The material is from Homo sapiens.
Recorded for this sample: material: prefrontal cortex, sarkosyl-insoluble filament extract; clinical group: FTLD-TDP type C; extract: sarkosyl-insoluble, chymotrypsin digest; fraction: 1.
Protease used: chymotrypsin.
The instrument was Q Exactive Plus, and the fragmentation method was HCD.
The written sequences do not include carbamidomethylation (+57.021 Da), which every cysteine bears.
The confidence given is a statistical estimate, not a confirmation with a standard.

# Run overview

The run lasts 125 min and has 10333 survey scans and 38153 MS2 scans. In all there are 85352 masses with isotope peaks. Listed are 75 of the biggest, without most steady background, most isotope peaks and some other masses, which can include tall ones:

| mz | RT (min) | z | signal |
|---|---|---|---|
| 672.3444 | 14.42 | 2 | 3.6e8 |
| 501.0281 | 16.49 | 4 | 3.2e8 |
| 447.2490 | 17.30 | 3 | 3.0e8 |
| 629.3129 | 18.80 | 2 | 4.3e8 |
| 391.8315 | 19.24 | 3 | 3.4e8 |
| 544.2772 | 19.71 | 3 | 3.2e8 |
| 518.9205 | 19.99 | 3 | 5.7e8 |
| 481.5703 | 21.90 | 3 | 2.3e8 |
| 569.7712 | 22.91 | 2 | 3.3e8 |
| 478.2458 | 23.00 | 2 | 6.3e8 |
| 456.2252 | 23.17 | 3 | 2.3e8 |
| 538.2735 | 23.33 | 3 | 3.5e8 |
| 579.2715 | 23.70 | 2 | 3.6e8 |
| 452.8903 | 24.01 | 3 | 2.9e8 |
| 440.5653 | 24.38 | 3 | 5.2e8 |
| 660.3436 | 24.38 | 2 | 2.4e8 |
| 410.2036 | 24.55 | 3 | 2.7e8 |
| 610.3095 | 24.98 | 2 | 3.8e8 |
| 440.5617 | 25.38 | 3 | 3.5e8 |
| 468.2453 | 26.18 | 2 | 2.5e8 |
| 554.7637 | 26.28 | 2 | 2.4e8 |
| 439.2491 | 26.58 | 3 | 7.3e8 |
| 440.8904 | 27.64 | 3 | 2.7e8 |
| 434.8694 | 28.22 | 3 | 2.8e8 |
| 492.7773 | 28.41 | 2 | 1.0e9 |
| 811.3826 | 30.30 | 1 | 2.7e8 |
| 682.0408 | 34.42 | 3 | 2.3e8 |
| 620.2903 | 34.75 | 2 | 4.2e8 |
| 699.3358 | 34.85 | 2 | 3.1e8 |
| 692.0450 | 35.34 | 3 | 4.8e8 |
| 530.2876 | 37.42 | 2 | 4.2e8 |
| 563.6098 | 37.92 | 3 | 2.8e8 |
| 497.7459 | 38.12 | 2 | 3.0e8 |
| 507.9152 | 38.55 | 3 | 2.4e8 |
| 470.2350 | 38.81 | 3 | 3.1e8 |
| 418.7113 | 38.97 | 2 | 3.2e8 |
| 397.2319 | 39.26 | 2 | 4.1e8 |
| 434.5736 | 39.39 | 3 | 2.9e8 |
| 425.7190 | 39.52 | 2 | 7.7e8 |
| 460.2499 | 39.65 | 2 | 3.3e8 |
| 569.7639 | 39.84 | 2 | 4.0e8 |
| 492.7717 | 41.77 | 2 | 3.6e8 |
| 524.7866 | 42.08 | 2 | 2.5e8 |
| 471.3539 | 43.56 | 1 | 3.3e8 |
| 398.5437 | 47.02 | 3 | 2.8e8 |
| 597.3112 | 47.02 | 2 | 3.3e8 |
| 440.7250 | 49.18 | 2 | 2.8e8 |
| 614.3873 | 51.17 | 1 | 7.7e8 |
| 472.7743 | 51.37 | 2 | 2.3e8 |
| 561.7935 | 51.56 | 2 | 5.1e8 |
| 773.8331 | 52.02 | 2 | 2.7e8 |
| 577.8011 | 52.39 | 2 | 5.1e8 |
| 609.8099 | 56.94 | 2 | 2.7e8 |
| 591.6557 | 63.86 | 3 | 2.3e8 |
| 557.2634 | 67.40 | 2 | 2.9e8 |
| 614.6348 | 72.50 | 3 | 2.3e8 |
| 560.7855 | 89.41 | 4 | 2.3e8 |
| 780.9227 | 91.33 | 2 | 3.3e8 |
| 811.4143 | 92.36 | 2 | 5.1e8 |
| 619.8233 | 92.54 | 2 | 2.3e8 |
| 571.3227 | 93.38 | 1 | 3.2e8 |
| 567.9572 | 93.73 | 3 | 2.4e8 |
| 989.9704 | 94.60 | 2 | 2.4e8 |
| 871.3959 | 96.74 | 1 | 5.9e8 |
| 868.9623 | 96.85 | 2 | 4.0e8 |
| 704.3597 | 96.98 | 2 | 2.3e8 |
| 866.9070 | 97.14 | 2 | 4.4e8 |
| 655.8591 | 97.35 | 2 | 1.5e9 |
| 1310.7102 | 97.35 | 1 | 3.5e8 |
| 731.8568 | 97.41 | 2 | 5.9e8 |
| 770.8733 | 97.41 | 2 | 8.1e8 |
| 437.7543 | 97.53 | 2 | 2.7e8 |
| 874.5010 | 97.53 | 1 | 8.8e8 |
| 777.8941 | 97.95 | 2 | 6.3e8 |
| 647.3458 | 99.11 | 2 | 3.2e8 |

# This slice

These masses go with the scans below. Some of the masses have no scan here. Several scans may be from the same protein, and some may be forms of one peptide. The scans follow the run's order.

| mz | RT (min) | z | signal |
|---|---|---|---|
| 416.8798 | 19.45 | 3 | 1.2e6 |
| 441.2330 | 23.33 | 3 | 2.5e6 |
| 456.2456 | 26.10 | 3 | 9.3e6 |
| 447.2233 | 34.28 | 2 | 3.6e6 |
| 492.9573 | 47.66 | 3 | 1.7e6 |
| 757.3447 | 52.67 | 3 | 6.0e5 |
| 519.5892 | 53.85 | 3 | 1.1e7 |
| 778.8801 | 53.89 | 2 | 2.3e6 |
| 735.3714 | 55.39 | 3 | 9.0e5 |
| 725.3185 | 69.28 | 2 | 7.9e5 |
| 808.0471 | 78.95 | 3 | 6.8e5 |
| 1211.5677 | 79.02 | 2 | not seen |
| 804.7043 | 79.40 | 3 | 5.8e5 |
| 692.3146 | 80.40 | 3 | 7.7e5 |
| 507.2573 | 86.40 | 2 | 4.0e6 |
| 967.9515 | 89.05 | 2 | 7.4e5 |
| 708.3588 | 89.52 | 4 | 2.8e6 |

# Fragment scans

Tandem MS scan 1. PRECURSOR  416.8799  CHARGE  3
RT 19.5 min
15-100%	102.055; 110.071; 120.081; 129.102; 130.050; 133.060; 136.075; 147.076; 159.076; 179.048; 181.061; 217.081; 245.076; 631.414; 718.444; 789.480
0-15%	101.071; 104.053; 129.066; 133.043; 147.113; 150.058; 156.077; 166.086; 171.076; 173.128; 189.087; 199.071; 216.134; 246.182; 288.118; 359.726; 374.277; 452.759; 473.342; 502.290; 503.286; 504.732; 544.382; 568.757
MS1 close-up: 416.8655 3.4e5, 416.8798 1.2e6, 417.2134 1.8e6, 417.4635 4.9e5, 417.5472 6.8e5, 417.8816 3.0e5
Assignments: 147.076 y1; 216.134 b2; 129.066 y1-H2O; 130.050 y1-NH3; 101.071 Q immonium; 102.055 E immonium; 104.053 M immonium
Sequences that fit:
1) SKVDENMKVAQ [uncertain, 60%]
Source protein: Glutamate--cysteine ligase catalytic subunit (GCLC, P48506), if the peptide is right

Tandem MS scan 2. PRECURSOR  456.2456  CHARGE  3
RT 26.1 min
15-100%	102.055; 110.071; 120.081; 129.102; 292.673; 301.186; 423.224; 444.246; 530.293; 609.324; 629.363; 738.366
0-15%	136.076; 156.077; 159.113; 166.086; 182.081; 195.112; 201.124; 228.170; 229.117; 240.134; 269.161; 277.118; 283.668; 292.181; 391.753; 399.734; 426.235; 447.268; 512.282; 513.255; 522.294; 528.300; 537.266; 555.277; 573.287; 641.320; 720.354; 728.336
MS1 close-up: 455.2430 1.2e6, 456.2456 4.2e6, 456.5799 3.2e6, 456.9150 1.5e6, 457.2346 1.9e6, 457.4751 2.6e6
Assignments: 166.086 y1; 423.224 y3; 522.294 y4; 609.324 y5; 738.366 y6; 129.102 b2²⁺; 530.293 b5; 629.363 b6; 277.118 y2-H2O; 720.354 y6-H2O; 512.282 b5-H2O; 201.124 int(EV-CO); 228.170 int(VK); 229.117 int(EV); 444.246 int(ESVK); 102.055 E immonium; 120.081 F immonium
Sequences that fit:
1) KKGSEVESVKEF [secure, 99%]
Source protein: cAMP-dependent protein kinase catalytic subunit beta (PRKACB, P22694)

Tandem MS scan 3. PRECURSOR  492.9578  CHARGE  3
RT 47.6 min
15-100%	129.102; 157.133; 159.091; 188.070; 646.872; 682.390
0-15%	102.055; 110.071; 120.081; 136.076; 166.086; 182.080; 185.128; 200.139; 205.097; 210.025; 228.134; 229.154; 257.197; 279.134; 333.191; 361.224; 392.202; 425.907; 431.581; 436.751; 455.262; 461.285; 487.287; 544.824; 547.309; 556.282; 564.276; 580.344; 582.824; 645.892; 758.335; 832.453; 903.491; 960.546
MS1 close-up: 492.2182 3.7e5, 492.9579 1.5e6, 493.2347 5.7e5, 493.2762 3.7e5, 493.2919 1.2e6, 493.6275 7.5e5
Assignments: 205.097 y1; 333.191 y2; 461.285 y3; 361.224 y5²⁺; 547.309 y8²⁺; 582.824 y9²⁺; 646.872 y10²⁺; 431.581 y10³⁺; 682.390 y11²⁺; 455.262 y11³⁺; 185.128 b2; 903.491 b8; 157.133 a2; 487.287 p-NH3³⁺; 102.055 E immonium; 120.081 F immonium; 159.091 W immonium
Sequences that fit:
1) LAKAKEDFLKKW [secure, 99%]
Source protein: cAMP-dependent protein kinase catalytic subunit beta (PRKACB, P22694) (or a close relative)

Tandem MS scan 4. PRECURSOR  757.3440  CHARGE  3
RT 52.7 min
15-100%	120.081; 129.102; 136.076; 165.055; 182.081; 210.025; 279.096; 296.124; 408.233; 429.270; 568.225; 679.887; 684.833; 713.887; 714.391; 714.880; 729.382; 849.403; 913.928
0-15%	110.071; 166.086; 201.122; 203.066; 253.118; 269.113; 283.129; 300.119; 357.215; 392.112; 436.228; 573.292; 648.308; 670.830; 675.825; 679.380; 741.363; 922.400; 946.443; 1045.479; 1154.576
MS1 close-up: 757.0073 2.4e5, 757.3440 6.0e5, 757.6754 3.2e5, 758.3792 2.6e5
Assignments: 182.081 y1; 296.124 y2; 436.228 b4; 648.308 b6; 684.833 b12²⁺; 741.363 b13²⁺; 849.403 b15²⁺; 913.928 b16²⁺; 279.096 y2-NH3; 675.825 b12-H2O²⁺; 408.233 a4; 392.112 int(DEM(+15.99)); 110.071 H immonium; 136.076 Y immonium
Sequences that fit:
1) IANHPDYKQDSVITDEM(+15.99)NY at M+1 [probable, 90%]
Source protein: Glutamate--cysteine ligase catalytic subunit (GCLC, P48506)

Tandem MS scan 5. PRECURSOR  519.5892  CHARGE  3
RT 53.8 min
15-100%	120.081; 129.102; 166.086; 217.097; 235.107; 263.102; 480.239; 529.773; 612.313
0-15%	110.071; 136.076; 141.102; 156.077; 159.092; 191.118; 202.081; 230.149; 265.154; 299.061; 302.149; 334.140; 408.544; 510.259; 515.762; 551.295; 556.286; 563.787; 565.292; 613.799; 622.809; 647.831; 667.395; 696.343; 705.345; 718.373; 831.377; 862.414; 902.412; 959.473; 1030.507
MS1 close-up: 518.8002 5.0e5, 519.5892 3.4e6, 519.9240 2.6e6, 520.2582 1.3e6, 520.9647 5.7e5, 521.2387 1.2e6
Assignments: 166.086 y1; 265.154 y2; 563.787 y10²⁺; 612.313 y11²⁺; 408.544 y11³⁺; 647.831 y12²⁺; 705.345 y13²⁺; 263.102 b2; 334.140 b3; 696.343 b13²⁺; 235.107 a2; 230.149 int(TK); 120.081 F immonium
Sequences that fit:
1) FDAPTCRGGTTKVF [probable, 90%]
Source protein: Synaptophysin (SYP, P08247)

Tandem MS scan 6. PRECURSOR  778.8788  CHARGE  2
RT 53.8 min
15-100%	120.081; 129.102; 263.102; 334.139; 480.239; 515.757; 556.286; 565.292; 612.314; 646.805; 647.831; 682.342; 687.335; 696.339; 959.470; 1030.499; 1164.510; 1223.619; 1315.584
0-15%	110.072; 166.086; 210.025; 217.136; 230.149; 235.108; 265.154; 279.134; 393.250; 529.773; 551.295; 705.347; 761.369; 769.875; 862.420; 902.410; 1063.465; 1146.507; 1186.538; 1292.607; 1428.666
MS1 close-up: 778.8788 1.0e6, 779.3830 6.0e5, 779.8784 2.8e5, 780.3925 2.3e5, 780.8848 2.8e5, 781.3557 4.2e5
Same neutral mass as scan 5, in a different charge state and at about the same time. Shared peaks include scan 5's b2, b3, b13²⁺, y1, y2, y11²⁺, y12²⁺ and y13²⁺.
Assignments: 166.086 y1; 265.154 y2; 393.250 y3; 1223.619 y11; 612.314 y11²⁺; 647.831 y12²⁺; 705.347 y13²⁺; 263.102 b2; 334.139 b3; 1063.465 b10; 1164.510 b11; 1292.607 b12; 646.805 b12²⁺; 696.339 b13²⁺; 1146.507 b11-H2O; 687.335 b13-H2O²⁺; 235.108 a2; 769.875 p-H2O²⁺; 230.149 int(TK); 120.081 F immonium
Sequences that fit:
1) FDAPTCRGGTTKVF [secure, 99%]
Source protein: Synaptophysin (SYP, P08247)

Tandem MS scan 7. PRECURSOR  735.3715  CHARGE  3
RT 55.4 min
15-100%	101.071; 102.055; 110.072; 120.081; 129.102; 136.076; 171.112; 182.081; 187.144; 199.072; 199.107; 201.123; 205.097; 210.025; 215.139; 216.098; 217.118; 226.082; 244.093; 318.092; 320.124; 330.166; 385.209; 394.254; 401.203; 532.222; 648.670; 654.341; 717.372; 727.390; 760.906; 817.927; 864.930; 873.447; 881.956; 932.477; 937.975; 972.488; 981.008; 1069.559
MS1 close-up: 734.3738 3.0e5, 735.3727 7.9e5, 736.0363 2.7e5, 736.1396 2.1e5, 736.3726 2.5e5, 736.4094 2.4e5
Assignments: 760.906 y13²⁺; 817.927 y14²⁺; 881.956 y15²⁺; 932.477 y16²⁺; 981.008 y17²⁺; 654.341 y17³⁺; 244.093 b2; 215.139 y2-H2O; 873.447 y15-NH3²⁺; 972.488 y17-NH3²⁺; 226.082 b2-H2O; 102.055 a1; 216.098 a2; 101.071 Q immonium; 120.081 F immonium
Sequences that fit:
1) ENPTQNNAGLEDFERKKTL [probable, 90%]
Source protein: cAMP-dependent protein kinase catalytic subunit beta (PRKACB, P22694)

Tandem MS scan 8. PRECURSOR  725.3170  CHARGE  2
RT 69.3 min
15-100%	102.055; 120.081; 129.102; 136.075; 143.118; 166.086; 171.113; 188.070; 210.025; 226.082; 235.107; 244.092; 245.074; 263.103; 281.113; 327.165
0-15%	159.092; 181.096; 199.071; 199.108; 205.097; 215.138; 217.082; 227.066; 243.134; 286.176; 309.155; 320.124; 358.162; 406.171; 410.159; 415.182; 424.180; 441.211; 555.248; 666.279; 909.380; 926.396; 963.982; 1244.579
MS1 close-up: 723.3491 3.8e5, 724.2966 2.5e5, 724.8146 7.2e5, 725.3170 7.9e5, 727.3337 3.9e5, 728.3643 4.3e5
Assignments: 166.086 y1; 281.113 y2; 410.159 y3; 244.092 b2; 926.396 b9; 263.103 y2-H2O; 226.082 b2-H2O; 227.066 b2-NH3; 424.180 b4-H2O; 666.279 b6-H2O; 102.055 a1; 143.118 int(GL-CO); 171.113 int(GL); 181.096 int(PT-H2O); 199.108 int(PT); 215.138 int(LE-CO); 217.082 int(ED-CO); 243.134 int(LE); 245.074 int(ED); 309.155 int(PTQ-H2O); 327.165 int(PTQ); 358.162 int(LED); 415.182 int(GLED); 441.211 int(NPTQ); 555.248 int(PTQNN); 120.081 F immonium
Sequences that fit:
1) ENPTQNNAGLEDF at M+1 [probable, 90%]
Source protein: cAMP-dependent protein kinase catalytic subunit beta (PRKACB, P22694)

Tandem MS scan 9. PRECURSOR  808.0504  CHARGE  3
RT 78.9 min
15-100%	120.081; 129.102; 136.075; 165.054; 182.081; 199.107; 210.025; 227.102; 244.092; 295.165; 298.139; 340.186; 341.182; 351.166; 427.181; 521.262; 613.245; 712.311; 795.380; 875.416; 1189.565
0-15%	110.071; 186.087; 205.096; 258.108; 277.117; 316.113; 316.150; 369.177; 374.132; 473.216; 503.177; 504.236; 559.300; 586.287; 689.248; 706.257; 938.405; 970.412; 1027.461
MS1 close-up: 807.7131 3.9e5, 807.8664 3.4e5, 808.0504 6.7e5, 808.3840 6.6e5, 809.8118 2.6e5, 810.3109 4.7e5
Assignments: 182.081 y1; 295.165 y2; 521.262 y4; 186.087 b2; 1189.565 b12; 586.287 b12-H2O²⁺; 258.108 int(AEG); 298.139 int(PEA); 316.113 int(EGE); 340.186 int(PEL); 427.181 int(PEAE); 613.245 int(PEAEGE); 136.075 Y immonium
Sequences that fit:
1) GQTGKISATEDTPEAEGEVPELY at M+1 [uncertain, 60%]
Source protein: KIF-binding protein (KIFBP, Q96EK5), if the peptide is right

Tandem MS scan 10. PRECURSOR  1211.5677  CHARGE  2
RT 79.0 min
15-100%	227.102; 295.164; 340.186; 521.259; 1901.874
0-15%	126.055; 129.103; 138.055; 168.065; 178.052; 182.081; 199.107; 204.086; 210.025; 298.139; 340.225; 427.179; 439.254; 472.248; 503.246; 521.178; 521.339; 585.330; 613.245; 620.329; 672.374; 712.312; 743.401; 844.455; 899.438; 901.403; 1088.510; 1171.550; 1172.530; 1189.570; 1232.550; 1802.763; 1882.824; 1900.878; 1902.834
Assignments: 182.081 y1; 295.164 y2; 521.259 y4; 620.329 y5; 1232.550 y11; 472.248 b5; 585.330 b6; 672.374 b7; 743.401 b8; 844.455 b9; 1088.510 b11; 1189.570 b12; 901.403 b18²⁺; 1900.878 b19; 503.246 y4-H2O; 1171.550 b12-H2O; 1172.530 b12-NH3; 199.107 int(TP); 227.102 int(PE); 298.139 int(PEA); 340.186 int(PEL); 427.179 int(PEAE); 439.254 int(VPEL); 613.245 int(PEAEGE); 1901.874 b19 M+1
Sequences that fit:
1) GQTGKISATEDTPEAEGEVPELY at M+1 [secure, 99%]
Source protein: KIF-binding protein (KIFBP, Q96EK5)

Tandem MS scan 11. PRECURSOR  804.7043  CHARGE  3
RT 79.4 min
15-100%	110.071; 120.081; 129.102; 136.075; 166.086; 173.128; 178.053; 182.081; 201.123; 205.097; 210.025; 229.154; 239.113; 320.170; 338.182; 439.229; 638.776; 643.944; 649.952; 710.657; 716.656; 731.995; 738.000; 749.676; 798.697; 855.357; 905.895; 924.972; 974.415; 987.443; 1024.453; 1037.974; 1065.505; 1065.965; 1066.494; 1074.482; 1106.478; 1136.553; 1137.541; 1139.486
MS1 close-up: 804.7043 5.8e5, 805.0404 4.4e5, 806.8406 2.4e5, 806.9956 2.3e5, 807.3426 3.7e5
Assignments: 166.086 y1; 1065.505 y9; 1136.553 y10; 987.443 y18²⁺; 1037.974 y19²⁺; 738.000 y20³⁺; 201.123 b2; 338.182 b3; 439.229 b4; 1139.486 b11; 638.776 b12²⁺; 1074.482 b20²⁺; 320.170 b3-H2O; 1065.965 b20-NH3²⁺; 173.128 a2; 798.697 p-H2O³⁺; 239.113 int(HT); 110.071 H immonium; 120.081 F immonium
Sequences that fit:
1) SLHTGNLDGEDHAAERTVEDVF [probable, 90%]
Source protein: Small ribosomal subunit protein uS3m (MRPS24, Q96EL2)

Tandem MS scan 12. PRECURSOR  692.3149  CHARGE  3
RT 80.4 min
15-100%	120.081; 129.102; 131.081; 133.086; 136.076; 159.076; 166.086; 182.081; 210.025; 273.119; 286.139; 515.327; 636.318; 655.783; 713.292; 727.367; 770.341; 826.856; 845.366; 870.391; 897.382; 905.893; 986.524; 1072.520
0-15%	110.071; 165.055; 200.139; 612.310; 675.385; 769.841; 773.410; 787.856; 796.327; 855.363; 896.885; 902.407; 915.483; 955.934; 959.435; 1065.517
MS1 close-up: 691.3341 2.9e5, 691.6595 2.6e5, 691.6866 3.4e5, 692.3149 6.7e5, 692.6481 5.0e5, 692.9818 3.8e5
Relative to scan 11, the neutral mass is about 337.17 Da lighter. Recurring here: that scan's y1 and y9. Shifted by that mass, divided by the ion's charge: that scan's b20²⁺ to 905.893 (b17²⁺ here).
Assignments: 166.086 y1; 1065.517 y9; 787.856 y14²⁺; 845.366 y15²⁺; 159.076 b2; 273.119 b3; 905.893 b17²⁺; 896.885 b17-H2O²⁺; 897.382 b17-NH3²⁺; 131.081 a2; 286.139 int(LDG); 110.071 H immonium; 120.081 F immonium
Sequences that fit:
1) TGNLDGEDHAAERTVEDVF [probable, 90%]
Source protein: Small ribosomal subunit protein uS3m (MRPS24, Q96EL2)

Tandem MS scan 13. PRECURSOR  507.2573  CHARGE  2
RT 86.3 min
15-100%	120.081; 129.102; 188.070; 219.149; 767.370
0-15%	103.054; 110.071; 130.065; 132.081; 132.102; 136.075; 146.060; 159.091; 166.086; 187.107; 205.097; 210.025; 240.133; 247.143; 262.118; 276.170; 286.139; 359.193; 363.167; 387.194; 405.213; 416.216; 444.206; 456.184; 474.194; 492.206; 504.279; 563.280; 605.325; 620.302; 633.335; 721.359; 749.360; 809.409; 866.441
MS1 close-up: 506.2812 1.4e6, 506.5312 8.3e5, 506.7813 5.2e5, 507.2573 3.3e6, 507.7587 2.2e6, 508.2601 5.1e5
Assignments: 205.097 y1; 262.118 y2; 363.167 y3; 492.206 y4; 620.302 y5; 767.370 y6; 866.441 y7; 247.143 b2; 405.213 b7²⁺; 474.194 y4-H2O; 749.360 y6-H2O; 633.335 b5-H2O; 219.149 a2; 276.170 int(FK); 359.193 int(KET); 416.216 int(KETG); 504.279 int(VFKE); 120.081 F immonium; 159.091 W immonium
Sequences that fit:
1) FVFKETGW [secure, 99%]
Source protein: Synaptophysin (SYP, P08247) (or a close relative)

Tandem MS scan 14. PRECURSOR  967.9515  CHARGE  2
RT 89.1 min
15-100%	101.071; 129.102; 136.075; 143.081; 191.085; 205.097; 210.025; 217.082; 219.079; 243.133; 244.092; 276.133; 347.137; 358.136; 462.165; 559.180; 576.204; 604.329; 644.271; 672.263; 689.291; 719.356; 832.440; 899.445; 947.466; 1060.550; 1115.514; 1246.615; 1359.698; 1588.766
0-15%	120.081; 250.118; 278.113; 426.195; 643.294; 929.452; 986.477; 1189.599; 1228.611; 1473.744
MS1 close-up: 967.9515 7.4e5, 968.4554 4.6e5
Assignments: 604.329 y5; 719.356 y6; 832.440 y7; 947.466 y8; 1060.550 y9; 1189.599 y10; 1246.615 y11; 1359.698 y12; 1473.744 y13; 1588.766 y14; 219.079 b2; 347.137 b3; 462.165 b4; 576.204 b5; 689.291 b6; 243.133 y2-H2O; 929.452 y8-H2O; 1228.611 y11-H2O; 559.180 b5-NH3; 672.263 b6-NH3; 191.085 a2; 217.082 int(SE); 244.092 int(QD); 358.136 int(QDN); 101.071 Q immonium
Sequences that fit:
1) SMQDNIGELDLDKQSEL [secure, 99%]
Source protein: KIF-binding protein (KIFBP, Q96EK5)

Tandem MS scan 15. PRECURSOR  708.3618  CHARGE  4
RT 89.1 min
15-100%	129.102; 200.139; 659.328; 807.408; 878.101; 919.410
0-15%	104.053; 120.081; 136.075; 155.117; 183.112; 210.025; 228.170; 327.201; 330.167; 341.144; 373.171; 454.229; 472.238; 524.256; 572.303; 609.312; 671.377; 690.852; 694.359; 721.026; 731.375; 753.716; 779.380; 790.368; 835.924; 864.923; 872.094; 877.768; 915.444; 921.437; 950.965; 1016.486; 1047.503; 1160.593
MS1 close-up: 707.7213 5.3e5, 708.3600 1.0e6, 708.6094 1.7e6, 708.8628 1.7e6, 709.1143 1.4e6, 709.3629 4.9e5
Assignments: 659.328 y5; 330.167 y5²⁺; 790.368 y6; 919.410 y7; 1047.503 y8; 524.256 y8²⁺; 1160.593 y9; 694.359 y11²⁺; 807.408 y13²⁺; 864.923 y14²⁺; 915.444 y15²⁺; 950.965 y16²⁺; 1016.486 y17²⁺; 753.716 y19³⁺; 877.768 y23³⁺; 200.139 b2; 572.303 b6; 671.377 b7; 609.312 b12²⁺; 779.380 b15²⁺; 835.924 b16²⁺; 183.112 b2-NH3; 120.081 b3-H2O²⁺; 228.170 int(VK); 341.144 int(PEN); 373.171 int(GLSD); 454.229 int(PENI); 104.053 M immonium; 878.101 y23³⁺ M+1
Sequences that fit:
1) AKGLSDVKMATDPENIIKEMPVCRQ [secure, 99%]
Source protein: Synaptophysin (SYP, P08247)

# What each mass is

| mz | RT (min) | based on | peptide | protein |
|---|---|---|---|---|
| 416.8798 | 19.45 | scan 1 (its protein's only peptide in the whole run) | SKVDENMKVAQ (uncertain) | GCLC, if the peptide is right (rests on one peptide) |
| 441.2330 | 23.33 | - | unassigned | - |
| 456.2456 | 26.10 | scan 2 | KKGSEVESVKEF | PRKACB |
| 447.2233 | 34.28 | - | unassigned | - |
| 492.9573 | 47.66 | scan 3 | LAKAKEDFLKKW | PRKACB (or a close relative) |
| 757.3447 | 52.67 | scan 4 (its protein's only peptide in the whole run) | IANHPDYKQDSVITDEM(+15.99)NY at M+1 | GCLC (rests on one peptide) |
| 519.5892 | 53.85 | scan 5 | FDAPTCRGGTTKVF | SYP |
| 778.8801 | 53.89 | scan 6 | FDAPTCRGGTTKVF | SYP |
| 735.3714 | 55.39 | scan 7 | ENPTQNNAGLEDFERKKTL | PRKACB |
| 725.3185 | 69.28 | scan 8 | ENPTQNNAGLEDF at M+1 | PRKACB |
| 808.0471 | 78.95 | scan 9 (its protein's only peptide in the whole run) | GQTGKISATEDTPEAEGEVPELY at M+1 (uncertain) | KIFBP, if the peptide is right (rests on one peptide) |
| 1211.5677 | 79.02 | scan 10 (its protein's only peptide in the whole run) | GQTGKISATEDTPEAEGEVPELY at M+1 | KIFBP (rests on one peptide) |
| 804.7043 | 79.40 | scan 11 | SLHTGNLDGEDHAAERTVEDVF | MRPS24 |
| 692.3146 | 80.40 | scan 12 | TGNLDGEDHAAERTVEDVF | MRPS24 |
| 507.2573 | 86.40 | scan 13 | FVFKETGW | SYP (or a close relative) |
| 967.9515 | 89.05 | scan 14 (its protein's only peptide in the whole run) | SMQDNIGELDLDKQSEL | KIFBP (rests on one peptide) |
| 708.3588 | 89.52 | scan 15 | AKGLSDVKMATDPENIIKEMPVCRQ | SYP |

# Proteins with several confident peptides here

- Scans 2, 3, 7 and 8: 4 peptides of cAMP-dependent protein kinase catalytic subunit beta (PRKACB, P22694). These scans cover residues 8-50 of its 351 residues. 1 of the peptides could also come from a close relative.
- Scans 5, 6, 13 and 15: 3 peptides of Synaptophysin (SYP, P08247). These scans cover residues 82-95, 161-185 and 221-228 of its 313 residues. 1 of the peptides could also come from a close relative.
- Scans 10 and 14: 2 peptides of KIF-binding protein (KIFBP, Q96EK5). These scans cover residues 281-303 and 328-344 of its 621 residues. Scan 9 may belong here too.
- Scans 11 and 12: 2 peptides of Small ribosomal subunit protein uS3m (MRPS24, Q96EL2). These scans cover residues 70-91 of its 167 residues.